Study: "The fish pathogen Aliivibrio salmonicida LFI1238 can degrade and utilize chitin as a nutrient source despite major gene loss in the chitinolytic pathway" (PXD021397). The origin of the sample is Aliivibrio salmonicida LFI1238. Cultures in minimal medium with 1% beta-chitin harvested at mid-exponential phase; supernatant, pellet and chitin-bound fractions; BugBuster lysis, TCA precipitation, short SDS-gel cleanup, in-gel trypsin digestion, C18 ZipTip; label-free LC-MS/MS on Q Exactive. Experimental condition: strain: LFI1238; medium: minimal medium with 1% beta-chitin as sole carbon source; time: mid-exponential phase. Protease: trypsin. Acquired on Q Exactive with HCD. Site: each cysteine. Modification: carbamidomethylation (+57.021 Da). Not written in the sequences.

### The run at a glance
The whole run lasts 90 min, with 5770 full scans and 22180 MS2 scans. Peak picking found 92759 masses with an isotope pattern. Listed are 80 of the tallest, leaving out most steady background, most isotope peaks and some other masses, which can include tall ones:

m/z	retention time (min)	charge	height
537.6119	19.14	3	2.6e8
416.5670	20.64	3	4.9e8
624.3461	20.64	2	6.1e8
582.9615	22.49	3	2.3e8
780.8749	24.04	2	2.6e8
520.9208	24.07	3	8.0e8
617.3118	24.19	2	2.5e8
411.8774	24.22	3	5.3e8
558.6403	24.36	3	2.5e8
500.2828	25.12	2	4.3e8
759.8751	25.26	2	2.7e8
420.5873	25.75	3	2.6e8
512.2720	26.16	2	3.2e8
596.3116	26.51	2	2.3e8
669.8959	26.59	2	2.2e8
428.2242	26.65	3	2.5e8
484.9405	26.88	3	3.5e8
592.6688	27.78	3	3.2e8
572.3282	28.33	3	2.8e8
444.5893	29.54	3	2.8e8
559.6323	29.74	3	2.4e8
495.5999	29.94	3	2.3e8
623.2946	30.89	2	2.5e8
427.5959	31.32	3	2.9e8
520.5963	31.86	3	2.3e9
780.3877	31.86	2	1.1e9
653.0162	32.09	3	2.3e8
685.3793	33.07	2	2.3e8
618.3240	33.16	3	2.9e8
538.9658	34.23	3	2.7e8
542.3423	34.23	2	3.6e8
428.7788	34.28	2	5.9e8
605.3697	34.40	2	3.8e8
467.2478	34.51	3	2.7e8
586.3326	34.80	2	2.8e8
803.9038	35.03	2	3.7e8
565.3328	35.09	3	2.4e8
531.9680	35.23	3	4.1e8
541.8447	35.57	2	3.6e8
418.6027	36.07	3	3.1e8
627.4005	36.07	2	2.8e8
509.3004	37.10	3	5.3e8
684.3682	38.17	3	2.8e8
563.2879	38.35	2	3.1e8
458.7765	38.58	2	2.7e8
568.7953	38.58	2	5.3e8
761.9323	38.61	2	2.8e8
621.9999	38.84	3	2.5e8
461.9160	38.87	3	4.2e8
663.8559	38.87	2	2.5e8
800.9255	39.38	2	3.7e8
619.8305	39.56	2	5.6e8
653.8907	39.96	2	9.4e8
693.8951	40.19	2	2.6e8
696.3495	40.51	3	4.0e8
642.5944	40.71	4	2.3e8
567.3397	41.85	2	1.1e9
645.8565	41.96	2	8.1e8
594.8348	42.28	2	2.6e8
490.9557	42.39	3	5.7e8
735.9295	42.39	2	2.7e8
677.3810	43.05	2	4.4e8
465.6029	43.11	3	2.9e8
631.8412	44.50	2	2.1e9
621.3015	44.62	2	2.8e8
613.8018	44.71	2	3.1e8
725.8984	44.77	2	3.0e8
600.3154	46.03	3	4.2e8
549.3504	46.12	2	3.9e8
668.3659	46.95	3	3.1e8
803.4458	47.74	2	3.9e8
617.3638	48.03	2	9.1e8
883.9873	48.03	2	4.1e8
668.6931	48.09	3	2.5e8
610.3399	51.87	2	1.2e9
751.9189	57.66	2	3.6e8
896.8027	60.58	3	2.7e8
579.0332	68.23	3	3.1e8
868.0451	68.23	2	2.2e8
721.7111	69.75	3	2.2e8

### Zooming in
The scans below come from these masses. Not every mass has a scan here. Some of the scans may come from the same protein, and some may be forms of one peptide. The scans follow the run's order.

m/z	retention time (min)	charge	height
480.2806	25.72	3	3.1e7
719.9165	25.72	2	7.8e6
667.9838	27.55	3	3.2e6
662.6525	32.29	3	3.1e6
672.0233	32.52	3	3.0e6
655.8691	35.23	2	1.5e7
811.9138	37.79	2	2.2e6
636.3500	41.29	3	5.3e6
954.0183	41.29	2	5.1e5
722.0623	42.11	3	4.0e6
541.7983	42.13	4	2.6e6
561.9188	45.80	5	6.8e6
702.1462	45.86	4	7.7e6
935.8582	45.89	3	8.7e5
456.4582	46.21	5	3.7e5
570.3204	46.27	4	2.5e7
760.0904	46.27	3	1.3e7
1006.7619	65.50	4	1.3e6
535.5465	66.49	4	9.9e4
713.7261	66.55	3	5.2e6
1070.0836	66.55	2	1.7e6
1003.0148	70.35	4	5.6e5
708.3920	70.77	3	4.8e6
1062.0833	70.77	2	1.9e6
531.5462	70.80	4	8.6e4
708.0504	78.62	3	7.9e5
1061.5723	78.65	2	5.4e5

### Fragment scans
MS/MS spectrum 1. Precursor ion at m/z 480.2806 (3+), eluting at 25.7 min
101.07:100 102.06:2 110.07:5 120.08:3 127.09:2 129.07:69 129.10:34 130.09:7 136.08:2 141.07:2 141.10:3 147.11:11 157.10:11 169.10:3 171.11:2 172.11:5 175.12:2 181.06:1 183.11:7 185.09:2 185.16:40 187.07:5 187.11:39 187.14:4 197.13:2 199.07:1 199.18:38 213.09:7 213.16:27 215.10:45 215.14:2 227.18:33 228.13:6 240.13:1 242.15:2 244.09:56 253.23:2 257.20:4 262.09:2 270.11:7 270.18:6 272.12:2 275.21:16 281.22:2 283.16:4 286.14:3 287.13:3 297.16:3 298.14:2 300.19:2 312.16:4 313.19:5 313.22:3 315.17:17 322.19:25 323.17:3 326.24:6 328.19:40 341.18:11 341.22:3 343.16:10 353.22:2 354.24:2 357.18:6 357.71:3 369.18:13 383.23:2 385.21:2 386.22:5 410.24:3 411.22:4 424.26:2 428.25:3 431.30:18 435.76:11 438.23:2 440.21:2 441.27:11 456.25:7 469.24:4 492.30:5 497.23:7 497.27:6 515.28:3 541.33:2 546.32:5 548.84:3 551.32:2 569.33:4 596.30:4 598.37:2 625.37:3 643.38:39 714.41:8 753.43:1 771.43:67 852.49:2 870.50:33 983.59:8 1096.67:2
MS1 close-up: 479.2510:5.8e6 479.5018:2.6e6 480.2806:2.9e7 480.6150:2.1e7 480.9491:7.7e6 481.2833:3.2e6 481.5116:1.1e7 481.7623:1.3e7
Proposed sequence: GADVLLVGAPDGVKK
Confidence: 99%
From: Ribose-5-phosphate isomerase A (rpiA, B6EKP6)
Annotated peaks: 101.07 = a2, 129.07 = b2, 771.43 = y8, 244.09 = b3, 215.10 = internal-DV, 328.19 = internal-DVL, 185.16 = internal-VL-CO, 187.11 = internal-DV-CO, 643.38 = y6, 199.18 = internal-LL-CO, 129.10 = y1-H2O, 227.18 = internal-LL, 870.50 = y9, 213.16 = internal-VL, 322.19 = y6^2, 431.30 = y4, 315.17 = a4, 275.21 = y2, 369.18 = internal-PDGV, 157.10 = internal-VG, 147.11 = y1, 441.27 = internal-DVLL, 435.76 = y9^2, 343.16 = b4, 714.41 = y7, 983.59 = y10, 456.25 = b5, 213.09 = internal-PD, 130.09 = y1-NH3, 270.11 = internal-PDG, 497.27 = internal-PDGVK, 326.24 = internal-VLL, 270.18 = internal-LVG, 228.13 = internal-VGA, 492.30 = y10^2, 386.22 = y8^2, 546.32 = y5, 187.07 = internal-AD, 313.19 = y6-H2O^2, 257.20 = y2-H2O, 569.33 = b6, 357.71 = y7^2, 548.84 = y11^2, 428.25 = a5, 341.22 = internal-LVGA, 286.14 = internal-ADV, 625.37 = y6-H2O, 169.10 = internal-AP, 141.10 = internal-AP-CO, 438.23 = b5-H2O, 185.09 = internal-PD-CO, 1096.67 = y11, 852.49 = y9-H2O, 598.37 = y12^2, 551.32 = b6-H2O, 541.33 = a6, 272.12 = internal-DGV, 753.43 = y8-H2O

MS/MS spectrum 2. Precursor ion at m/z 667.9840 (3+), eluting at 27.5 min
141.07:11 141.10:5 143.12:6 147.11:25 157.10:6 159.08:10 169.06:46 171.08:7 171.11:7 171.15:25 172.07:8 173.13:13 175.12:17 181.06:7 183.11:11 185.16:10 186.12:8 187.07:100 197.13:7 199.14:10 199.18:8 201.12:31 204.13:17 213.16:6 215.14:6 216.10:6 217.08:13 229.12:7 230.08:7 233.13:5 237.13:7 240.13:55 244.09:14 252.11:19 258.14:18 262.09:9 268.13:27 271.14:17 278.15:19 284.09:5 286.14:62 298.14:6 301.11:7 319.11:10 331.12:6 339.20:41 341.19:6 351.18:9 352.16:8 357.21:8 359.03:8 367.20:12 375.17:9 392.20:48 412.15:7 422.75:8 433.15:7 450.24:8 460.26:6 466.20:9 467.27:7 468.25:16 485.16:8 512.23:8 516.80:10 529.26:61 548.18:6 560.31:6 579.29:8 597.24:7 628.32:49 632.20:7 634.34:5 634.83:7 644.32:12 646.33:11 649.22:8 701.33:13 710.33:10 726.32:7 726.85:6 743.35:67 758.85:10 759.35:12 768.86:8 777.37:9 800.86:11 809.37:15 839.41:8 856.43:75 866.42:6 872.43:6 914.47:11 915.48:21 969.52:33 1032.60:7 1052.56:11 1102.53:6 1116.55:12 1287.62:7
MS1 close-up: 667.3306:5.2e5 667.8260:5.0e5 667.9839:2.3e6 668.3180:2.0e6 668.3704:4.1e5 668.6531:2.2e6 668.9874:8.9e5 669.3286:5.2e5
Proposed sequence: EGVVTDNGNM(+15.99)ILDVHNMK
Confidence: 99%
From: Ribose-5-phosphate isomerase A (rpiA, B6EKP6)
Annotated peaks: 187.07 = b2, 856.43 = y7, 743.35 = y6, 286.14 = b3, 529.26 = y4, 628.32 = y5, 392.20 = y3, 169.06 = b2-H2O, 969.52 = y8, 201.12 = internal-VT, 268.13 = b3-H2O, 147.11 = y1, 171.15 = internal-VV-CO, 252.11 = internal-HN, 278.15 = y2, 258.14 = a3, 468.25 = b5-H2O, 809.37 = y14^2, 173.13 = internal-VT-CO, 217.08 = internal-TD, 701.33 = y12^2, 1116.55 = y9, 367.20 = b4-H2O, 644.32 = y11^2, 759.35 = y13^2+i, 183.11 = internal-VT-H2O, 1052.56 = y9-CH4SO, 800.86 = y14-NH3^2, 319.11 = internal-GNM(+15.99), 758.85 = y13^2, 199.14 = internal-VV, 159.08 = a2, 262.09 = internal-NM(+15.99), 466.20 = internal-DVHN, 375.17 = y3-NH3, 777.37 = y14-CH4SO^2, 351.18 = internal-VHN, 839.41 = y7-NH3, 172.07 = internal-NG, 512.23 = y4-NH3, 352.16 = internal-DVH, 357.21 = internal-GVVT, 237.13 = internal-VH, 433.15 = internal-NGNM(+15.99), 229.12 = internal-LD, 230.08 = internal-DN, 726.32 = y6-NH3, 1287.62 = y11, 157.10 = internal-GV, 331.12 = internal-TDN, 726.85 = y13-CH4SO^2

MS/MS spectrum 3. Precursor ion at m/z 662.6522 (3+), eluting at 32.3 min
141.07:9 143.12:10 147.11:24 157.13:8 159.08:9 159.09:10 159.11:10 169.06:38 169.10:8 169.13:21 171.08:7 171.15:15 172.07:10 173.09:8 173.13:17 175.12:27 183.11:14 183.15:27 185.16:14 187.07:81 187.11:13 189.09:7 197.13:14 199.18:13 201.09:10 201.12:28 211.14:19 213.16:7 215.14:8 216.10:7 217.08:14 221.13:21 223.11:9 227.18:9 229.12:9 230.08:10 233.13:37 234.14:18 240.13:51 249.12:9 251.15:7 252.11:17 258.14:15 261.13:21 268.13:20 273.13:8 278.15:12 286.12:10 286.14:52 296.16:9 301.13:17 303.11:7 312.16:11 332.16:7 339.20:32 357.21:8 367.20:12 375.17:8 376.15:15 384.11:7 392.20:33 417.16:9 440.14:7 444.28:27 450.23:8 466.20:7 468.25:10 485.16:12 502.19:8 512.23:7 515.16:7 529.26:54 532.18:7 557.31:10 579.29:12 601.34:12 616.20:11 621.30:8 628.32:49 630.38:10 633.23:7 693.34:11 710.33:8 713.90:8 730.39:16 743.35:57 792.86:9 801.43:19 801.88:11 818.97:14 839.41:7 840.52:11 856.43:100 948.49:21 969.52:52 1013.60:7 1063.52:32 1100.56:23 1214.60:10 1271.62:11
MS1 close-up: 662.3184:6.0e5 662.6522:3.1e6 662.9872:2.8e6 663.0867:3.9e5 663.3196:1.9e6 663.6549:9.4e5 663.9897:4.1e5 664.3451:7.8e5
Against scan 2, this peptide measures about 16.00 Da lighter. Recurring here: that scan's y1, y2, y3, y4, y5, y6, y7 and y8. Moved by the same mass, divided by the ion's charge: scan 2's y9 to 1100.56, y11 to 1271.62, y12^2 to 693.34.
Proposed sequence: EGVVTDNGNMILDVHNMK
Confidence: 99%
From: Ribose-5-phosphate isomerase A (rpiA, B6EKP6)
Annotated peaks: 856.43 = y7, 187.07 = b2, 743.35 = y6, 529.26 = y4, 969.52 = y8, 286.14 = b3, 628.32 = y5, 169.06 = b2-H2O, 392.20 = y3, 201.12 = internal-VT, 147.11 = y1, 1100.56 = y9, 261.13 = y2-NH3, 268.13 = b3-H2O, 173.13 = internal-VT-CO, 252.11 = internal-HN, 258.14 = a3, 217.08 = internal-TD, 183.11 = internal-VT-H2O, 199.18 = internal-IL-CO, 367.20 = b4-H2O, 278.15 = y2, 693.34 = y12^2, 1271.62 = y11, 286.12 = internal-NGN, 172.07 = internal-NG, 468.25 = b5-H2O, 1214.60 = y10, 230.08 = internal-DN, 159.08 = a2, 227.18 = internal-IL, 417.16 = internal-NGNM, 229.12 = internal-LD, 792.86 = y14-NH3^2, 375.17 = y3-NH3, 357.21 = internal-GVVT, 466.20 = internal-DVHN, 839.41 = y7-NH3, 189.09 = internal-TD-CO, 512.23 = y4-NH3, 303.11 = internal-GNM

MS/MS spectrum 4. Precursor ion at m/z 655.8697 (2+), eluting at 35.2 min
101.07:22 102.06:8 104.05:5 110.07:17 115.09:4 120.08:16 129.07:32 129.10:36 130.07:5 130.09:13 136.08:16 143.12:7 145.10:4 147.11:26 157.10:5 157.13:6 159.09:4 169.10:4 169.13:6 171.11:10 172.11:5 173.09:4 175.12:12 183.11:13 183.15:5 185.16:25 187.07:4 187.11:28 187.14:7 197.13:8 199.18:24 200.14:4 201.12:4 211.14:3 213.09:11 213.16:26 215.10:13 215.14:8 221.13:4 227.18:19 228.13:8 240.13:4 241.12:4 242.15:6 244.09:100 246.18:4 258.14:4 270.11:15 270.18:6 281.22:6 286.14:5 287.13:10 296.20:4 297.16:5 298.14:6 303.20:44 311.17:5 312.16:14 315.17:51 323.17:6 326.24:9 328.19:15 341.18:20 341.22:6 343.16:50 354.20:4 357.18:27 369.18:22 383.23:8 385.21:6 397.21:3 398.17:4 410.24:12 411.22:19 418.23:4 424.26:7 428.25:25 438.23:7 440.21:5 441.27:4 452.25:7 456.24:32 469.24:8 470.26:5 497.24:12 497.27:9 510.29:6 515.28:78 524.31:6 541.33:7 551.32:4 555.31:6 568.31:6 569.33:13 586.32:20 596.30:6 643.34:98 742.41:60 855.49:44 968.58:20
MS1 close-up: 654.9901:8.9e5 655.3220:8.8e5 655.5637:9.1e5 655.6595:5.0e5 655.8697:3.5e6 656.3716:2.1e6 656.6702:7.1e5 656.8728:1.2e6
Against scan 1, the neutral mass is about 128.10 Da lighter. Shared peaks include scan 1's b2, b3, b4, b5, b6 and y1. Moved by the same mass: that scan's y4 to 303.20 (y3 here), y5 to 418.23 (y4 here), y6 to 515.28 (y5 here), y7 to 586.32 (y6 here), y8 to 643.34 (y7 here).
Proposed sequence: GADVLLVGAPDGVK
Confidence: 99%
From: Ribose-5-phosphate isomerase A (rpiA, B6EKP6)
Annotated peaks: 244.09 = b3, 643.34 = y7, 515.28 = y5, 742.41 = y8, 315.17 = a4, 343.16 = b4, 855.49 = y9, 303.20 = y3, 129.10 = y1-H2O, 456.24 = b5, 129.07 = b2, 187.11 = internal-DV-CO, 147.11 = y1, 213.16 = internal-VL, 428.25 = y9^2, 185.16 = internal-VL-CO, 199.18 = internal-LL-CO, 369.18 = internal-PDGV, 101.07 = a2, 586.32 = y6, 968.58 = y10, 227.18 = internal-LL, 270.11 = internal-PDG, 328.19 = internal-DVL, 569.33 = b6, 215.10 = internal-DV, 130.09 = y1-NH3, 213.09 = internal-PD, 497.27 = y5-H2O, 326.24 = internal-VLL, 228.13 = internal-VGA, 438.23 = b5-H2O, 541.33 = a6, 270.18 = internal-LVG, 568.31 = y6-H2O, 341.22 = internal-LVGA, 157.10 = internal-VG, 286.14 = internal-ADV, 441.27 = internal-DVLL, 246.18 = y2, 169.10 = internal-AP, 187.07 = internal-AD, 551.32 = b6-H2O, 418.23 = y4

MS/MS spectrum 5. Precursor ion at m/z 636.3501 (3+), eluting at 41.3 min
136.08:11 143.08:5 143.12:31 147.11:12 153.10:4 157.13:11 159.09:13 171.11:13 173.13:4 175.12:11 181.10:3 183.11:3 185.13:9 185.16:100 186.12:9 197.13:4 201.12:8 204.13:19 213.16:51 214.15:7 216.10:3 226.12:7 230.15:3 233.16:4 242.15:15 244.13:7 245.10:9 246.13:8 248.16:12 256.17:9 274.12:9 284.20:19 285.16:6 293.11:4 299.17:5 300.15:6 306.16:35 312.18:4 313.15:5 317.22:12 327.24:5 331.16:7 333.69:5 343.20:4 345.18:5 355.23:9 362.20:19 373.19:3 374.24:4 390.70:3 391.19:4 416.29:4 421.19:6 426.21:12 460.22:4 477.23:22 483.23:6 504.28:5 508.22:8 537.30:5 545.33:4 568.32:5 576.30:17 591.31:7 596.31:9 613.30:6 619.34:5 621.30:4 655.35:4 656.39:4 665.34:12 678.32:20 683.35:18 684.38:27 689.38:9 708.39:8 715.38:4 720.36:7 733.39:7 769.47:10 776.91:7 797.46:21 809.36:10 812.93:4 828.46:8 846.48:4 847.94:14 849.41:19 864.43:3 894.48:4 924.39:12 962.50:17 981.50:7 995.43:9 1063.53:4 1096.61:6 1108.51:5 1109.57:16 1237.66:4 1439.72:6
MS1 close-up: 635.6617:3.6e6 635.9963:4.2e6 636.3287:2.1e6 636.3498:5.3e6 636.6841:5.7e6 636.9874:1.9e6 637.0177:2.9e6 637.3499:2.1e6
Proposed sequence: IVAAISDKFICIVDNTK
Confidence: 99%
From: Ribose-5-phosphate isomerase A (rpiA, B6EKP6)
Annotated peaks: 185.16 = a2, 213.16 = b2, 477.23 = y4, 849.41 = y7, 362.20 = y3, 284.20 = b3, 576.30 = y5, 962.50 = y8, 1109.57 = y9, 242.15 = internal-VAA, 847.94 = y15^2, 248.16 = y2, 147.11 = y1, 256.17 = internal-AAI, 689.38 = y6, 355.23 = b4, 720.36 = y12^2, 776.91 = y13^2, 331.16 = internal-SDK, 1439.72 = y12, 345.18 = y3-NH3, 327.24 = a4, 619.34 = y10^2, 504.28 = internal-DKFI, 313.15 = internal-SDK-H2O, 391.19 = internal-DKF, 1237.66 = y10, 343.20 = internal-AAIS, 230.15 = y2-H2O, 373.19 = internal-CIV
Probable co-eluting peptide: RVGVGSQILADMGISDMR, charge 3, m/z 635.66; its peaks: 175.12 = y1, 306.16 = y2, 421.19 = y3, 508.22 = y4, 621.30 = y5, 678.32 = y6, 684.38 = b7, 797.46 = b8, 809.36 = y7, 924.39 = y8, 995.43 = y9, 1096.61 = b11, 1108.51 = y10

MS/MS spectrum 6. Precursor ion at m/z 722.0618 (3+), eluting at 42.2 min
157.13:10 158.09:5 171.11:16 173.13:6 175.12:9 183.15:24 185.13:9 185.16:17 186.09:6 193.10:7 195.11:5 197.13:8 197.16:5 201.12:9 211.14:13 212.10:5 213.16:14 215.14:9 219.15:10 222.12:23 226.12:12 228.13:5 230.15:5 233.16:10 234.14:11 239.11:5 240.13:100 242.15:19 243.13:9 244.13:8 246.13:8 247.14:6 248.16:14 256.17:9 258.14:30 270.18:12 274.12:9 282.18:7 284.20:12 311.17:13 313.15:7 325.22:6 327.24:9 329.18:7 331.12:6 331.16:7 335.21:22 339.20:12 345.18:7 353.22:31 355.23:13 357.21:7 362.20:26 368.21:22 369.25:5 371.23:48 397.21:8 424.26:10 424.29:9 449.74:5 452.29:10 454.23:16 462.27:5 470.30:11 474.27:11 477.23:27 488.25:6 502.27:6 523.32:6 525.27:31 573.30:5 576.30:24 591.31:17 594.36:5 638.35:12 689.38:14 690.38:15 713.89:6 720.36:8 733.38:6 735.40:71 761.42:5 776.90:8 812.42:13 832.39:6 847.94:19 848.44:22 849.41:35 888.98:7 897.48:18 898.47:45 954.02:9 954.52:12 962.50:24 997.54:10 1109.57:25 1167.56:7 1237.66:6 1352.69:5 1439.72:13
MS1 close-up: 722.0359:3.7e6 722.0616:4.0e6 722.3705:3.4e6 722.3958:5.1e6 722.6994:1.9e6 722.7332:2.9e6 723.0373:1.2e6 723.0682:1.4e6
Against scan 5, this peptide measures about 257.14 Da heavier. Shared peaks include scan 5's y7, y8, y9, y10, y12, y12^2, y13^2 and y15^2. Moved by the same mass: scan 5's b2 to 470.30 (b4 here).
Proposed sequence: EKIVAAISDKFICIVDNTK
Confidence: 99%
From: Ribose-5-phosphate isomerase A (rpiA, B6EKP6)
Annotated peaks: 240.13 = b2-H2O, 371.23 = b3, 849.41 = y7, 353.22 = b3-H2O, 258.14 = b2, 477.23 = y4, 362.20 = y3, 1109.57 = y9, 576.30 = y5, 962.50 = y8, 848.44 = y15^2+i, 242.15 = internal-VAA, 847.94 = y15^2, 897.48 = y16^2, 248.16 = y2, 689.38 = y6, 1439.72 = y12, 812.42 = y14^2, 355.23 = internal-IVAA, 284.20 = internal-IVA, 954.52 = y17^2+i, 470.30 = b4, 452.29 = b4-H2O, 954.02 = y17^2, 256.17 = internal-AAI, 776.90 = y13^2, 720.36 = y12^2, 331.16 = internal-SDK, 345.18 = y3-NH3, 313.15 = internal-SDK-H2O, 331.12 = internal-DNT, 1237.66 = y10, 523.32 = b5-H2O, 832.39 = y7-NH3, 594.36 = b6-H2O, 1352.69 = y11, 230.15 = a2

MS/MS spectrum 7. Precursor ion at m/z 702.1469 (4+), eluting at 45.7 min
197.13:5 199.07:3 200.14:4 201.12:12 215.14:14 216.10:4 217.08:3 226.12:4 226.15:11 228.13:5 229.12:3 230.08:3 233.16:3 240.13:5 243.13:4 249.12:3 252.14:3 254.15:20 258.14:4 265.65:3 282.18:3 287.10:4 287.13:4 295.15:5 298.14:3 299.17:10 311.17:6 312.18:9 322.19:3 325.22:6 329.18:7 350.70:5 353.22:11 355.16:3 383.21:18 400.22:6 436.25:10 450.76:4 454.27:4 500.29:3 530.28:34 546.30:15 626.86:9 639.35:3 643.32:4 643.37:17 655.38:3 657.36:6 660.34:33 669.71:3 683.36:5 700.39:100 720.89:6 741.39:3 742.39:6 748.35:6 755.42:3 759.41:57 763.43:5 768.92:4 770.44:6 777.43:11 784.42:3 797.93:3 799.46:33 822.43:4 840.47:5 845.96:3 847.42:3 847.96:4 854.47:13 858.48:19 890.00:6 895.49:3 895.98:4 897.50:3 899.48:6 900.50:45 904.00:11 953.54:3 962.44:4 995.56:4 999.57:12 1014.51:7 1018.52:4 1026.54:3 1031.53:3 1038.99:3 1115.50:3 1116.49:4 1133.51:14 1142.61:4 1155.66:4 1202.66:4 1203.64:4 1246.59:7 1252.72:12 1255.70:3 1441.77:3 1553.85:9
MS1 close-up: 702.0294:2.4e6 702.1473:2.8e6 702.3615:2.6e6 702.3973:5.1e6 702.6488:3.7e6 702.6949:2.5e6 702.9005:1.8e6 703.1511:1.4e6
Proposed sequence: ITNAKELEDKINALPGVVTVGLFAHR
Confidence: 99%
From: Ribose-5-phosphate isomerase A (rpiA, B6EKP6)
Annotated peaks: 700.39 = y6, 900.50 = y8, 530.28 = y4, 799.46 = y7, 254.15 = internal-PGV, 383.21 = y3, 643.37 = y5, 215.14 = b2, 854.47 = b16^2, 999.57 = y9, 201.12 = internal-VT, 1252.72 = y12, 777.43 = b14^2, 904.00 = b17^2, 353.22 = internal-PGVV, 299.17 = internal-INA, 626.86 = y12^2, 1553.85 = b14, 312.18 = y2, 1014.51 = b9, 329.18 = b3, 720.89 = b13^2, 311.17 = b3-H2O, 657.36 = b6, 899.48 = b8, 770.44 = b7, 400.22 = b4, 350.70 = y6^2, 197.13 = b2-H2O, 683.36 = y6-NH3, 295.15 = y2-NH3, 228.13 = internal-IN, 240.13 = internal-KE-H2O, 287.13 = internal-TNA, 216.10 = internal-TN, 454.27 = internal-PGVVT, 768.92 = b14-NH3^2, 258.14 = internal-KE, 450.76 = y8^2, 1142.61 = b10, 200.14 = internal-AK, 1155.66 = y11, 243.13 = internal-EL, 953.54 = b18^2, 322.19 = y5^2, 265.65 = y4^2, 282.18 = internal-ALP, 895.49 = b17-NH3^2, 1255.70 = b11, 500.29 = y9^2, 669.71 = b19^3, 845.96 = b16-NH3^2, 639.35 = b6-H2O

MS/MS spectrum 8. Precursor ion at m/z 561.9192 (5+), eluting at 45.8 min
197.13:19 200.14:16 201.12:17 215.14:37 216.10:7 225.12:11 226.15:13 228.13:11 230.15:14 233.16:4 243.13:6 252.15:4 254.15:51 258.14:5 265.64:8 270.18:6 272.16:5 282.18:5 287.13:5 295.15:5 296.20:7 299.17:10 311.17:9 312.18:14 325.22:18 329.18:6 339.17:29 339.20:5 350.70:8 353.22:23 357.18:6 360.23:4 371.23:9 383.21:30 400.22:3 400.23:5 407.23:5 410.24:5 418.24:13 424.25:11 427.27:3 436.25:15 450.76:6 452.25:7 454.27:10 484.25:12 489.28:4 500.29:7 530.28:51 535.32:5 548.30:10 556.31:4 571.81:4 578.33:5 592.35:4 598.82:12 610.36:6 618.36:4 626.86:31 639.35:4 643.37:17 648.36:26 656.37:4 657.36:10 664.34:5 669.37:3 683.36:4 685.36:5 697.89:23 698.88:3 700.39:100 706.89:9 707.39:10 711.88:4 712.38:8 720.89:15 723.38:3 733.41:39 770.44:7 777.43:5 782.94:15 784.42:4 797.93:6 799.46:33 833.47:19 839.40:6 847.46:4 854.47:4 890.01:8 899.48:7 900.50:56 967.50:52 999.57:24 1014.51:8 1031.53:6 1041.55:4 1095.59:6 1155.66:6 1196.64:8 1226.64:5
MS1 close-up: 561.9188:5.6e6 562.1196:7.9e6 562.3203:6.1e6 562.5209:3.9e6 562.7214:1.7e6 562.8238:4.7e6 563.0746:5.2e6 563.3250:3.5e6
The same neutral mass as scan 7, in a different charge state and at about the same time. Shared peaks include that scan's y6^2, y7, y8, y8^2, y9, y9^2, y11 and y12^2.
Proposed sequence: ITNAKELEDKINALPGVVTVGLFAHR
Confidence: 99%
From: Ribose-5-phosphate isomerase A (rpiA, B6EKP6)
Annotated peaks: 700.39 = y6, 900.50 = y8, 530.28 = y4, 254.15 = internal-PGV, 215.14 = b2, 799.46 = y7, 626.86 = y12^2, 383.21 = y3, 999.57 = y9, 353.22 = internal-PGVV, 197.13 = b2-H2O, 201.12 = internal-VT, 643.37 = y5, 200.14 = internal-AK, 720.89 = b13^2, 230.15 = internal-KE-CO, 312.18 = y2, 418.24 = y12^3, 228.13 = internal-IN, 225.12 = internal-EL-H2O, 657.36 = b6, 299.17 = internal-INA, 454.27 = internal-PGVVT, 371.23 = internal-KEL, 311.17 = b3-H2O, 265.64 = y4^2, 350.70 = y6^2, 712.38 = b13-NH3^2, 1014.51 = b9, 500.29 = y9^2, 770.44 = b7, 899.48 = b8, 216.10 = internal-TN, 450.76 = y8^2, 270.18 = internal-VGL, 1155.66 = y11, 243.13 = internal-EL, 329.18 = b3, 400.23 = y7^2, 287.13 = internal-TNA, 777.43 = b14^2, 258.14 = internal-KE, 282.18 = internal-ALP, 685.36 = b12^2, 295.15 = y2-NH3, 578.33 = y11^2, 711.88 = b13-H2O^2, 571.81 = b10^2, 683.36 = y6-NH3, 639.35 = b6-H2O, 854.47 = b16^2, 427.27 = internal-KINA, 400.22 = b4

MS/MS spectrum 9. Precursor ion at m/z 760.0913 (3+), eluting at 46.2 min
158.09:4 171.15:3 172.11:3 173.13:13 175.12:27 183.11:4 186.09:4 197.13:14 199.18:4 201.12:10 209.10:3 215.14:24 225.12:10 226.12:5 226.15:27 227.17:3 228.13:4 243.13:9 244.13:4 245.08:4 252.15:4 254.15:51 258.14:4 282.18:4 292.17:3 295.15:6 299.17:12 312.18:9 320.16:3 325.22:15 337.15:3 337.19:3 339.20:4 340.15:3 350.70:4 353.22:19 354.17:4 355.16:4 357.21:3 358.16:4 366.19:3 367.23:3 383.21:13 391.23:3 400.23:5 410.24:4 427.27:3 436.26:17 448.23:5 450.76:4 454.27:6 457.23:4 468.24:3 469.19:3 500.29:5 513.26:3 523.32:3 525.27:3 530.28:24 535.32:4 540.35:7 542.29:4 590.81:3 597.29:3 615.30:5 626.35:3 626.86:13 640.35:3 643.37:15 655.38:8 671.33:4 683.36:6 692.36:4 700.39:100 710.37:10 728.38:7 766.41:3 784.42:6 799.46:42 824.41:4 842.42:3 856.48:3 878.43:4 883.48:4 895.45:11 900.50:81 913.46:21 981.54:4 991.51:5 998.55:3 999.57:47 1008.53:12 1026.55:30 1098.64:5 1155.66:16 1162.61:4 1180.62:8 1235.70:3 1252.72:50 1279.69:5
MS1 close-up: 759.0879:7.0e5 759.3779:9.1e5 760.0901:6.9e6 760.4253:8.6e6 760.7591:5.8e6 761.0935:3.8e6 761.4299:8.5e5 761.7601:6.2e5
Against scan 7, the neutral mass is about 527.31 Da lighter. The peaks in common include that scan's y7, y8, y8^2, y9, y9^2, y11, y12 and y12^2. Moved by the same mass, divided by the ion's charge: scan 7's b7 to 243.13 (b2 here), b10 to 615.30 (b5 here), b11 to 728.38 (b6 here), b13^2 to 457.23 (b8^2 here), b14 to 1026.55 (b9 here).
Proposed sequence: ELEDKINALPGVVTVGLFAHR
Confidence: 99%
From: Ribose-5-phosphate isomerase A (rpiA, B6EKP6)
Annotated peaks: 700.39 = y6, 900.50 = y8, 254.15 = internal-PGV, 1252.72 = y12, 999.57 = y9, 799.46 = y7, 1026.55 = b9, 175.12 = y1, 530.28 = y4, 215.14 = a2, 913.46 = b8, 353.22 = internal-PGVV, 1155.66 = y11, 643.37 = y5, 383.21 = y3, 173.13 = internal-VT-CO, 626.86 = y12^2, 1008.53 = b9-H2O, 299.17 = internal-INA, 895.45 = b8-H2O, 225.12 = b2-H2O, 710.37 = b6-H2O, 201.12 = internal-VT, 312.18 = y2, 243.13 = b2, 1180.62 = b11, 728.38 = b6, 683.36 = y6-NH3, 454.27 = internal-PGVVT, 295.15 = y2-NH3, 1279.69 = b12, 500.29 = y9^2, 448.23 = b8-H2O^2, 1098.64 = y10, 400.23 = y7^2, 615.30 = b5, 824.41 = b7-H2O, 450.76 = y8^2, 350.70 = y6^2, 258.14 = internal-TVG, 158.09 = y1-NH3, 183.11 = internal-VT-H2O, 228.13 = internal-IN, 244.13 = internal-DK, 354.17 = b3-H2O, 339.20 = internal-ALPG, 282.18 = internal-ALP, 883.48 = y8-NH3, 1162.61 = b11-H2O, 245.08 = internal-ED, 358.16 = internal-LED, 186.09 = internal-NA, 457.23 = b8^2, 366.19 = y3-NH3, 469.19 = b4-H2O, 357.21 = internal-DKI, 597.29 = b5-H2O, 842.42 = b7, 998.55 = a9, 1235.70 = y12-NH3, 513.26 = y4-NH3, 209.10 = internal-AH, 367.23 = internal-LPGV, 590.81 = b11^2, 427.27 = internal-KINA, 340.15 = internal-LED-H2O

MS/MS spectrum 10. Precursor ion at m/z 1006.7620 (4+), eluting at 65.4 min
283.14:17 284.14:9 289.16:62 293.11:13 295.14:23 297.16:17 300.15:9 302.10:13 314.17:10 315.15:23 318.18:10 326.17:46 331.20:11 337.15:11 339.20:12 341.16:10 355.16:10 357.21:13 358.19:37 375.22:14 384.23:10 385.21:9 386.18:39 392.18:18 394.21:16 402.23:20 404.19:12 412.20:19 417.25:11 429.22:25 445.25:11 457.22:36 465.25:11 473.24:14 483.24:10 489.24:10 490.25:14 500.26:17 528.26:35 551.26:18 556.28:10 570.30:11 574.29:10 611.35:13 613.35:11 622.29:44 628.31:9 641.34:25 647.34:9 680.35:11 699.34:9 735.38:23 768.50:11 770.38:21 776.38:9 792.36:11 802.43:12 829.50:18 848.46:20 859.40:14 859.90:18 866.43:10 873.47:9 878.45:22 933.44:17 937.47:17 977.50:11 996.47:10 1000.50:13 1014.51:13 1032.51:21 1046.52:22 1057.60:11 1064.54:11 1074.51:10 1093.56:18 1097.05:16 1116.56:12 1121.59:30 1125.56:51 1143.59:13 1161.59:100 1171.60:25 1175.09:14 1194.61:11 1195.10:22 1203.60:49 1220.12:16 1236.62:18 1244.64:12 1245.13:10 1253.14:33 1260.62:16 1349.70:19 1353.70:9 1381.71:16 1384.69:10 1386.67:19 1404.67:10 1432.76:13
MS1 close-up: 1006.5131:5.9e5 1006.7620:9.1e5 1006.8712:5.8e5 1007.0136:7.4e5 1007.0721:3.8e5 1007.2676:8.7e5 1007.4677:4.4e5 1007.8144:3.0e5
Proposed sequence: AAGWAALEYVEVGSIVGVGTGSTVNHFIDALATM(+15.99)KDDIK with an M+2 precursor
Confidence: 99%
From: Ribose-5-phosphate isomerase A (rpiA, B6EKP6)
Annotated peaks: 1125.56 = y21^2, 1203.60 = y23^2, 386.18 = b4, 358.19 = a4, 457.22 = b5, 528.26 = b6, 1253.14 = y24^2, 1121.59 = y10, 429.22 = a5, 641.34 = b7, 1171.60 = y23-CH4SO^2, 315.15 = internal-AGW, 1046.52 = y19^2, 1195.10 = y23-NH3^2, 770.38 = b8, 1032.51 = b10, 1349.70 = y12, 1386.67 = b14-H2O, 392.18 = internal-EYV, 1093.56 = y21-CH4SO^2, 1236.62 = y11, 937.47 = y8, 500.26 = a6, 933.44 = b9, 1381.71 = y27^2, 1260.62 = b12, 1097.05 = y20^2, 490.25 = y4, 375.22 = y3, 1175.09 = y22^2, 357.21 = y3-H2O, 1014.51 = b10-H2O, 1432.76 = y13-CH4SO, 1116.56 = y21-H2O^2, 802.43 = y7-CH4SO, 1194.61 = y23-H2O^2, 613.35 = a7, 866.43 = y7, 1404.67 = b14, 314.17 = internal-ALE, 300.15 = internal-IDA, 385.21 = internal-AALE

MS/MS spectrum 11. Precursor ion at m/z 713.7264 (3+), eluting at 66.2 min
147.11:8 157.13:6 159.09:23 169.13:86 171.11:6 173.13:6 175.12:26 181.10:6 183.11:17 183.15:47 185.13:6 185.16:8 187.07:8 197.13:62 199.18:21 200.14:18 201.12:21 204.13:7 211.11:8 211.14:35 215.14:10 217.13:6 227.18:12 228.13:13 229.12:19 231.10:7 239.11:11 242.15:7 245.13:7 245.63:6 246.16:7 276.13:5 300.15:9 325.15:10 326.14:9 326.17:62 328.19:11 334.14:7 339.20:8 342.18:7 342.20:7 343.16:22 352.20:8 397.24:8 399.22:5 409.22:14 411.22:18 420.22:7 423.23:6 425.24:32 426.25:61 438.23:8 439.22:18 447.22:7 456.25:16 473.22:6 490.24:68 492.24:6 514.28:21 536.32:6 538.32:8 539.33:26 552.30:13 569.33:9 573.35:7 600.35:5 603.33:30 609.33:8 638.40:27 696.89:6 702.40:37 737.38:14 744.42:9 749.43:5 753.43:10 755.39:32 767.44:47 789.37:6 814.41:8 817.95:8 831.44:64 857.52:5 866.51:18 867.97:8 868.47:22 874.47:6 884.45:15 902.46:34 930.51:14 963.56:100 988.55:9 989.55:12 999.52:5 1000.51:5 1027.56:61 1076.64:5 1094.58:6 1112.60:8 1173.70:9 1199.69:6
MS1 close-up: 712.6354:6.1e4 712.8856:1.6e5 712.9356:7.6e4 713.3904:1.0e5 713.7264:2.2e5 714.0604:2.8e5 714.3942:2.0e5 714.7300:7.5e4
Proposed sequence: QVDILGEFPLPVEVIPM(+15.99)AR
Confidence: 90%
From: Ribose-5-phosphate isomerase A (rpiA, B6EKP6)
Annotated peaks: 963.56 = y9-CH4SO, 490.24 = y4, 831.44 = y7, 326.17 = internal-PVE, 1027.56 = y9, 426.25 = y4-CH4SO, 767.44 = y7-CH4SO, 702.40 = y6, 902.46 = b8, 755.39 = b7, 425.24 = internal-PVEV, 603.33 = y5, 638.40 = y6-CH4SO, 175.12 = y1, 539.33 = y5-CH4SO, 343.16 = b3, 514.28 = y9^2, 439.22 = b4-NH3, 866.51 = y8-CH4SO, 200.14 = a2, 456.25 = b4, 884.45 = b8-H2O, 930.51 = y8, 737.38 = b7-H2O, 552.30 = b5-NH3, 228.13 = b2, 328.19 = internal-VDI, 325.15 = b3-H2O, 1173.70 = y11-CH4SO, 569.33 = b5, 300.15 = internal-LGE, 326.14 = b3-NH3, 609.33 = b6-NH3, 538.32 = internal-PVEVI, 211.11 = b2-NH3, 1112.60 = b10, 814.41 = y7-NH3, 438.23 = b4-H2O, 342.20 = internal-DIL, 334.14 = internal-GEF, 246.16 = y2, 447.22 = internal-LGEF, 473.22 = y4-NH3, 874.47 = a8, 245.63 = y4^2, 1094.58 = b10-H2O, 1076.64 = y10-CH4SO, 999.52 = b9

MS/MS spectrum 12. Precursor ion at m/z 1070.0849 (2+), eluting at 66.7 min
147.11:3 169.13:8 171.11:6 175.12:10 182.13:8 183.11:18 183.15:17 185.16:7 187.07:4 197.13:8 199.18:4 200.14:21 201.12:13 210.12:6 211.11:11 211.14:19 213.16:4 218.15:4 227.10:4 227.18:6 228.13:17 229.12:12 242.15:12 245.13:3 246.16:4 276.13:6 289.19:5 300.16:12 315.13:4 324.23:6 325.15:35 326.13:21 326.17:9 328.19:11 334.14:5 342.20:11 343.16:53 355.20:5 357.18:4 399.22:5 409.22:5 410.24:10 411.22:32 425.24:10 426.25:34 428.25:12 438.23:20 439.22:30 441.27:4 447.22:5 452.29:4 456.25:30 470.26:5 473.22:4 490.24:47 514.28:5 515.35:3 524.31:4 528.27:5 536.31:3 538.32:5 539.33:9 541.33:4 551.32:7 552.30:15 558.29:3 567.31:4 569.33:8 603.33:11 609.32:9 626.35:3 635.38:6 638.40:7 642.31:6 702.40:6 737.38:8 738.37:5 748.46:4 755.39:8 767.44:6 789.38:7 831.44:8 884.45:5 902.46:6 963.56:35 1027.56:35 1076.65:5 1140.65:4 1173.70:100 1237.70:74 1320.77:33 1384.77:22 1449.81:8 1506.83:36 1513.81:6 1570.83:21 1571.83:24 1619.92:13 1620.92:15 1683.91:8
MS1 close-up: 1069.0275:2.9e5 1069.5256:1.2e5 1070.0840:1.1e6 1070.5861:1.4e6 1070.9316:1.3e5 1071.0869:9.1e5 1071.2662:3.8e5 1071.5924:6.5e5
The same neutral mass as scan 11, at another charge and at about the same time. Shared peaks include that scan's y1, y2, y4, y5, y6, y7, y9 and y9^2.
Proposed sequence: QVDILGEFPLPVEVIPM(+15.99)AR
Confidence: 99%
From: Ribose-5-phosphate isomerase A (rpiA, B6EKP6)
Annotated peaks: 1173.70 = y11-CH4SO, 1237.70 = y11, 343.16 = b3, 490.24 = y4, 1506.83 = y14-CH4SO, 963.56 = y9-CH4SO, 1027.56 = y9, 325.15 = b3-H2O, 426.25 = y4-CH4SO, 1320.77 = y12-CH4SO, 456.25 = b4, 439.22 = b4-NH3, 1571.83 = y14+i, 1384.77 = y12, 1570.83 = y14, 326.13 = b3-NH3, 200.14 = a2, 438.23 = b4-H2O, 211.14 = internal-PL, 228.13 = b2, 183.15 = internal-PL-CO, 552.30 = b5-NH3, 1620.92 = y15-CH4SO+i, 1619.92 = y15-CH4SO, 201.12 = internal-DI-CO, 428.25 = a4, 300.16 = internal-LGE, 229.12 = internal-DI, 328.19 = internal-VDI, 211.11 = b2-NH3, 603.33 = y5, 342.20 = internal-DIL, 175.12 = y1, 425.24 = internal-PVEV, 326.17 = internal-PVE, 609.32 = b6-NH3, 539.33 = y5-CH4SO, 755.39 = b7, 831.44 = y7, 1683.91 = y15, 1449.81 = y13-CH4SO, 569.33 = b5, 169.13 = internal-PV-CO, 197.13 = internal-PV, 737.38 = b7-H2O, 638.40 = y6-CH4SO, 185.16 = internal-VI-CO, 551.32 = b5-H2O, 702.40 = y6, 210.12 = b2-H2O, 902.46 = b8, 767.44 = y7-CH4SO, 227.18 = internal-IL, 635.38 = internal-PLPVEV, 171.11 = internal-LG, 1513.81 = y13, 538.32 = internal-PVEVI, 334.14 = internal-GEF, 447.22 = internal-LGEF, 884.45 = b8-H2O, 1076.65 = y10-CH4SO, 399.22 = internal-DILG, 514.28 = y9^2, 246.16 = y2, 441.27 = internal-VDIL, 187.07 = internal-GE, 213.16 = internal-VI, 541.33 = a5, 199.18 = internal-IL-CO, 1140.65 = y10, 473.22 = y4-NH3, 245.13 = internal-FP, 536.31 = internal-PLPVE, 626.35 = b6

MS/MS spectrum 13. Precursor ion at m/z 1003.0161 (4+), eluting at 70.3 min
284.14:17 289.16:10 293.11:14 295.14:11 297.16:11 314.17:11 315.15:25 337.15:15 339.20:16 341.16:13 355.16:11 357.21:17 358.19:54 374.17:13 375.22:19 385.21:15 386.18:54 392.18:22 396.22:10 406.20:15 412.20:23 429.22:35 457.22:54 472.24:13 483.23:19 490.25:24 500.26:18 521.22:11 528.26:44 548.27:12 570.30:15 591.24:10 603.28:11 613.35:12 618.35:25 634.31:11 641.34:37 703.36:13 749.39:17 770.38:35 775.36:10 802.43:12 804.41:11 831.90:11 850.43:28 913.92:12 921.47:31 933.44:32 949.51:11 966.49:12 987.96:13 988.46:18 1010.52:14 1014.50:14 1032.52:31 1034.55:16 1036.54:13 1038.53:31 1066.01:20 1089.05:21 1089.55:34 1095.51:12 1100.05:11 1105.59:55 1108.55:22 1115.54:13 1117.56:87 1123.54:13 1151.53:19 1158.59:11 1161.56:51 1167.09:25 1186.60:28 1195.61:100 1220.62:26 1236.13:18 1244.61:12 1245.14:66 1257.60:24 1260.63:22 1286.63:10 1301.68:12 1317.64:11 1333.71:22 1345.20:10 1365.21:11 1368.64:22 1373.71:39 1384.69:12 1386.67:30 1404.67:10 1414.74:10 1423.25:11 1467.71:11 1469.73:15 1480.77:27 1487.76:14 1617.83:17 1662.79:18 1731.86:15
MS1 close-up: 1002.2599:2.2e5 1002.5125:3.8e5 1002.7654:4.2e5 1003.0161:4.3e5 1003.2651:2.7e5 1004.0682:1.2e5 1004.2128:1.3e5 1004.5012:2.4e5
Proposed sequence: AAGWAALEYVEVGSIVGVGTGSTVNHFIDALATMKDDIK with an M+3 precursor
Confidence: 99%
From: Ribose-5-phosphate isomerase A (rpiA, B6EKP6)
Annotated peaks: 1195.61 = y23^2, 1117.56 = y21^2, 1245.14 = y24^2, 1105.59 = y10, 358.19 = a4, 457.22 = b5, 386.18 = b4, 1161.56 = b11, 528.26 = b6, 1373.71 = y27^2, 641.34 = b7, 770.38 = b8, 429.22 = a5, 1089.55 = y20^2+i, 933.44 = b9, 1038.53 = y19^2, 921.47 = y8, 1032.52 = b10, 1386.67 = b14-H2O, 850.43 = y7, 1186.60 = y23-H2O^2, 1480.77 = y13, 1220.62 = y11, 315.15 = internal-AGW, 1167.09 = y22^2, 618.35 = y5, 490.25 = y4, 1333.71 = y12, 392.18 = internal-EYV, 1260.63 = b12, 1108.55 = y21-H2O^2, 1089.05 = y20^2, 375.22 = y3, 500.26 = a6, 1236.13 = y24-H2O^2, 749.39 = y6, 1617.83 = y14, 357.21 = y3-H2O, 1034.55 = y9, 406.20 = internal-LEY, 385.21 = internal-AALE, 1731.86 = y15, 293.11 = internal-EY, 1014.50 = b10-H2O, 1487.76 = y29^2, 374.17 = internal-EYV-H2O, 472.24 = y4-H2O, 1301.68 = y25^2, 613.35 = a7, 966.49 = y17^2, 521.22 = internal-EYVE, 314.17 = internal-ALE, 1158.59 = y22-NH3^2, 1423.25 = y28^2, 1365.21 = y27-NH3^2, 1317.64 = b13, 1404.67 = b14, 1345.20 = y26^2, 1414.74 = y28-NH3^2

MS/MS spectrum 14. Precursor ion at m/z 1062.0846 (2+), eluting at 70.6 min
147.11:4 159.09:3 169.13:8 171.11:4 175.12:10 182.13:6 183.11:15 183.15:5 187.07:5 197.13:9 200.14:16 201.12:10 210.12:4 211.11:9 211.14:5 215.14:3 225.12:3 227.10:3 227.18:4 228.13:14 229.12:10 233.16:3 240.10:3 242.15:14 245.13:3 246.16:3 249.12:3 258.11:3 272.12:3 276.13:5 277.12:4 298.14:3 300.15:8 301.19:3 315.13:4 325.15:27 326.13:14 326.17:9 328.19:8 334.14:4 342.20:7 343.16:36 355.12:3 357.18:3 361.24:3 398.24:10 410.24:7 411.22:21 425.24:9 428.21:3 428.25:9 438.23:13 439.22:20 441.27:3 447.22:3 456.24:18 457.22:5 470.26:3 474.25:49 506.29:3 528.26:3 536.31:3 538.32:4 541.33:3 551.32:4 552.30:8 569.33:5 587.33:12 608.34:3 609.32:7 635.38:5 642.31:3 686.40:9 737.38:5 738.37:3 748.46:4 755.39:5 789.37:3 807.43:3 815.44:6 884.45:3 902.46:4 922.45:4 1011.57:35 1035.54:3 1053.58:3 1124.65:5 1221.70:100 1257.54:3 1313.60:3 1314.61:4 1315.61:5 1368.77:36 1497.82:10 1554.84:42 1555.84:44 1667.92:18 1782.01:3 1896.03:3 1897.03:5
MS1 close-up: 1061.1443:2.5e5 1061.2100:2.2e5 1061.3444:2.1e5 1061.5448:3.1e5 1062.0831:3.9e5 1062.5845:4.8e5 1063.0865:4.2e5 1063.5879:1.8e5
Against scan 12, the neutral mass is about 16.00 Da lighter. Shared peaks include that scan's b2, b3, b4, b5, b7, b8, y1 and y2. Moved by the same mass: scan 12's y4 to 474.25, y5 to 587.33, y6 to 686.40, y7 to 815.44, y9 to 1011.57.
Proposed sequence: QVDILGEFPLPVEVIPMAR
Confidence: 99%
From: Ribose-5-phosphate isomerase A (rpiA, B6EKP6)
Annotated peaks: 1221.70 = y11, 474.25 = y4, 1555.84 = y14+i, 1554.84 = y14, 1368.77 = y12, 343.16 = b3, 1011.57 = y9, 325.15 = b3-H2O, 439.22 = b4-NH3, 456.24 = b4, 1667.92 = y15, 200.14 = a2, 326.13 = b3-NH3, 228.13 = b2, 438.23 = b4-H2O, 587.33 = y5, 1497.82 = y13, 201.12 = internal-DI-CO, 229.12 = internal-DI, 175.12 = y1, 211.11 = b2-NH3, 326.17 = internal-PVE, 197.13 = internal-PV, 686.40 = y6, 425.24 = internal-PVEV, 428.25 = a4, 300.15 = internal-LGE, 328.19 = internal-VDI, 552.30 = b5-NH3, 169.13 = internal-PV-CO, 342.20 = internal-DIL, 609.32 = b6-NH3, 815.44 = y7, 183.15 = internal-PL-CO, 737.38 = b7-H2O, 457.22 = y4-NH3, 1897.03 = y17+i, 569.33 = b5, 755.39 = b7, 1124.65 = y10, 211.14 = internal-PL, 187.07 = internal-GE, 635.38 = internal-PLPVEV, 538.32 = internal-PVEVI, 210.12 = b2-H2O, 171.11 = internal-LG, 551.32 = b5-H2O, 277.12 = internal-EF, 227.18 = internal-IL, 334.14 = internal-GEF, 902.46 = b8, 541.33 = a5, 246.16 = y2, 1896.03 = y17, 249.12 = internal-EF-CO, 608.34 = b6-H2O, 1053.58 = prec-NH3^2, 884.45 = b8-H2O, 441.27 = internal-VDIL, 245.13 = internal-FP, 447.22 = internal-LGEF, 536.31 = internal-PLPVE

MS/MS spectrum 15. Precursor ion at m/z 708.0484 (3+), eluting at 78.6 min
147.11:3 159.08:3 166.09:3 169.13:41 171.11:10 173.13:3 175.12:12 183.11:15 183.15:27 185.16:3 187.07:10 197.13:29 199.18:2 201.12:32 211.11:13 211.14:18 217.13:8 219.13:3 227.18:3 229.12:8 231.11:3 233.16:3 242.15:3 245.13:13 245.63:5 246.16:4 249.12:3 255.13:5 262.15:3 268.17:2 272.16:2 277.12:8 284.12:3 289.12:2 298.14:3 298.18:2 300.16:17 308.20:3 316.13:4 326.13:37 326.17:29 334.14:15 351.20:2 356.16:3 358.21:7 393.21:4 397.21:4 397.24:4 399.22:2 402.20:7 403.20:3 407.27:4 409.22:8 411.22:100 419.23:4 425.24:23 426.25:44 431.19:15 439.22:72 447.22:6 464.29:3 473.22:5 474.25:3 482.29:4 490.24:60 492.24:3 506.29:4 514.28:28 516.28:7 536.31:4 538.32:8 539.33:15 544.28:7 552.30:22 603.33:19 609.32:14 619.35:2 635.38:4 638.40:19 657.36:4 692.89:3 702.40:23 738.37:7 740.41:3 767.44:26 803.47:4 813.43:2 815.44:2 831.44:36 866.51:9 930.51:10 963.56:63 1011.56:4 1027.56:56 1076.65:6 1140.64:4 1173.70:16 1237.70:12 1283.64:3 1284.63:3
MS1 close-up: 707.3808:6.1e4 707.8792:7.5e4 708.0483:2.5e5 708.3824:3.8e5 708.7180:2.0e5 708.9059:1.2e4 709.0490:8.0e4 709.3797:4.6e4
Relative to scan 12, the neutral mass is about 17.03 Da lighter. The peaks in common include that scan's y4, y5, y6, y7, y9, y9^2, y10 and y11. Moved by the same mass: that scan's b2 to 211.11, b3 to 326.13, b4 to 439.22, b5 to 552.30, b6 to 609.32.
Proposed sequence: (-17.03)-QVDILGEFPLPVEVIPM(+15.99)AR
Confidence: 99%
From: Ribose-5-phosphate isomerase A (rpiA, B6EKP6)
Annotated peaks: 411.22 = a4, 439.22 = b4, 963.56 = y9-CH4SO, 490.24 = y4, 1027.56 = y9, 426.25 = y4-CH4SO, 326.13 = b3, 831.44 = y7, 326.17 = internal-PVE, 514.28 = y9^2, 767.44 = y7-CH4SO, 702.40 = y6, 425.24 = internal-PVEV, 552.30 = b5, 603.33 = y5, 638.40 = y6-CH4SO, 300.16 = internal-LGE, 1173.70 = y11-CH4SO, 539.33 = y5-CH4SO, 334.14 = internal-GEF, 431.19 = internal-GEFP, 183.11 = a2, 609.32 = b6, 211.11 = b2, 1237.70 = y11, 175.12 = y1, 930.51 = y8, 866.51 = y8-CH4SO, 538.32 = internal-PVEVI, 738.37 = b7, 358.21 = internal-FPL, 447.22 = internal-LGEF, 1076.65 = y10-CH4SO, 245.63 = y4^2, 473.22 = y4-NH3, 482.29 = y9-CH4SO^2, 407.27 = internal-PLPV, 536.31 = internal-PLPVE, 635.38 = internal-PLPVEV, 316.13 = internal-PM(+15.99)A, 246.16 = y2, 1140.64 = y10, 692.89 = y12^2, 298.14 = a3, 308.20 = internal-PLP, 399.22 = internal-DILG, 813.43 = y7-H2O, 619.35 = y11^2

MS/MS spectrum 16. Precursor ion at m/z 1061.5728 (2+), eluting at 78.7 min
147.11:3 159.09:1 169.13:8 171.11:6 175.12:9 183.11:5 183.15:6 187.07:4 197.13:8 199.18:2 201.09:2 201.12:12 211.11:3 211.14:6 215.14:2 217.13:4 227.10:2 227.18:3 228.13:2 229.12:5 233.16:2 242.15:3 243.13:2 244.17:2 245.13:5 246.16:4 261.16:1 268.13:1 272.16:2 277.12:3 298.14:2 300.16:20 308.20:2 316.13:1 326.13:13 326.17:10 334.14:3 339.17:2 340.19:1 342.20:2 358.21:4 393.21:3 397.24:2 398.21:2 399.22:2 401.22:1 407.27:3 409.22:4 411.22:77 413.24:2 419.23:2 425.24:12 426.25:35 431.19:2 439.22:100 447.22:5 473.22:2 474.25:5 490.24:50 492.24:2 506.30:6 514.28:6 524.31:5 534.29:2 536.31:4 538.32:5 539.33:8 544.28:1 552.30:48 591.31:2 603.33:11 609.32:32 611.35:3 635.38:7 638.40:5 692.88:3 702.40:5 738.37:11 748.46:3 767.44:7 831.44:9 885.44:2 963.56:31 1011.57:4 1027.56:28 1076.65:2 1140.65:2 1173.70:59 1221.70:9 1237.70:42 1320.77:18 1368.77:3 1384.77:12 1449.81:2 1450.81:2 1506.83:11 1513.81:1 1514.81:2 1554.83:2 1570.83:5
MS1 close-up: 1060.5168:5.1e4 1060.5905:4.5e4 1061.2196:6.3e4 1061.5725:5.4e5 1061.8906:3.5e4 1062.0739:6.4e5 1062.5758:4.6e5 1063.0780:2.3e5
The same neutral mass as scan 15, at another charge and at about the same time. Shared peaks include that scan's y5, y6, y7, y9, y9^2, y10, y11 and y12^2.
Proposed sequence: (-17.03)-QVDILGEFPLPVEVIPM(+15.99)AR
Confidence: 90%
From: Ribose-5-phosphate isomerase A (rpiA, B6EKP6)
Annotated peaks: 439.22 = b4, 411.22 = a4, 1173.70 = y11-CH4SO, 490.24 = y4, 552.30 = b5, 1237.70 = y11, 426.25 = y4-CH4SO, 609.32 = b6, 963.56 = y9-CH4SO, 1027.56 = y9, 300.16 = internal-LGE, 1320.77 = y12-CH4SO, 326.13 = b3, 425.24 = internal-PVEV, 201.12 = internal-DI-CO, 1384.77 = y12, 603.33 = y5, 1506.83 = y14-CH4SO, 738.37 = b7, 326.17 = internal-PVE, 831.44 = y7, 175.12 = y1, 539.33 = y5-CH4SO, 169.13 = internal-PV-CO, 197.13 = internal-PV, 635.38 = internal-PLPVEV, 767.44 = y7-CH4SO, 183.15 = internal-PL-CO, 211.14 = internal-PL, 514.28 = y9^2, 171.11 = internal-LG, 1570.83 = y14, 538.32 = internal-PVEVI, 245.13 = internal-FP, 229.12 = internal-DI, 702.40 = y6, 638.40 = y6-CH4SO, 447.22 = internal-LGEF, 524.31 = a5, 183.11 = a2, 358.21 = internal-FPL, 187.07 = internal-GE, 246.16 = y2, 536.31 = internal-PLPVE, 217.13 = internal-FP-CO, 407.27 = internal-PLPV, 211.11 = b2, 227.18 = internal-IL, 334.14 = internal-GEF, 277.12 = internal-EF, 692.88 = y12^2, 1076.65 = y10-CH4SO, 431.19 = internal-GEFP, 1140.65 = y10, 534.29 = b5-H2O, 1450.81 = y13-CH4SO+i, 413.24 = internal-ILGE, 473.22 = y4-NH3, 399.22 = internal-DILG, 1449.81 = y13-CH4SO, 298.14 = a3, 342.20 = internal-DIL, 885.44 = b8, 308.20 = internal-PLP, 199.18 = internal-IL-CO, 1514.81 = y13+i, 591.31 = b6-H2O, 1513.81 = y13, 316.13 = internal-PM(+15.99)A

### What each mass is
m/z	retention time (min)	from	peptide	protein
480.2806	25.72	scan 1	GADVLLVGAPDGVKK	rpiA
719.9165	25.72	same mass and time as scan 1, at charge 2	GADVLLVGAPDGVKK	rpiA
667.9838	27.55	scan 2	EGVVTDNGNM(+15.99)ILDVHNMK	rpiA
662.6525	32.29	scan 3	EGVVTDNGNMILDVHNMK	rpiA
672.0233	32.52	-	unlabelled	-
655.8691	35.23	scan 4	GADVLLVGAPDGVK	rpiA
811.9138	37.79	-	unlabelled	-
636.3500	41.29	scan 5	IVAAISDKFICIVDNTK	rpiA
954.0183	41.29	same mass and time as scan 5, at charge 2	IVAAISDKFICIVDNTK	rpiA
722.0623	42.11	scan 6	EKIVAAISDKFICIVDNTK	rpiA
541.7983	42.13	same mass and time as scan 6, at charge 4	EKIVAAISDKFICIVDNTK	rpiA
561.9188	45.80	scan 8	ITNAKELEDKINALPGVVTVGLFAHR	rpiA
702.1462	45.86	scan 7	ITNAKELEDKINALPGVVTVGLFAHR	rpiA
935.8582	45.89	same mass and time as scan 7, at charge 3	ITNAKELEDKINALPGVVTVGLFAHR	rpiA
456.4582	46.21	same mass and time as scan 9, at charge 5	ELEDKINALPGVVTVGLFAHR	rpiA
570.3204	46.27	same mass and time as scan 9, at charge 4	ELEDKINALPGVVTVGLFAHR	rpiA
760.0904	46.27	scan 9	ELEDKINALPGVVTVGLFAHR	rpiA
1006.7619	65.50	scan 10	AAGWAALEYVEVGSIVGVGTGSTVNHFIDALATM(+15.99)KDDIK with an M+2 precursor	rpiA
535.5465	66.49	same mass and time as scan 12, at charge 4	QVDILGEFPLPVEVIPM(+15.99)AR	rpiA
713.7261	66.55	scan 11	QVDILGEFPLPVEVIPM(+15.99)AR	rpiA
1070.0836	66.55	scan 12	QVDILGEFPLPVEVIPM(+15.99)AR	rpiA
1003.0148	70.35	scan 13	AAGWAALEYVEVGSIVGVGTGSTVNHFIDALATMKDDIK with an M+3 precursor	rpiA
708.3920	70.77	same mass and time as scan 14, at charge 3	QVDILGEFPLPVEVIPMAR	rpiA
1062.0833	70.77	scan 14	QVDILGEFPLPVEVIPMAR	rpiA
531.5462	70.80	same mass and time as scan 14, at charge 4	QVDILGEFPLPVEVIPMAR	rpiA
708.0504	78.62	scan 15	(-17.03)-QVDILGEFPLPVEVIPM(+15.99)AR	rpiA
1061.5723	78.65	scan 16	(-17.03)-QVDILGEFPLPVEVIPM(+15.99)AR	rpiA

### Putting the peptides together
- Scans 1, 2, 3, 4, 5, 6, 7, 8, 9, 10, 11, 12, 13, 14, 15 and 16: 9 peptides of Ribose-5-phosphate isomerase A (rpiA, B6EKP6). These scans cover residues 9-47, 103-140 and 158-216 of its 218 residues.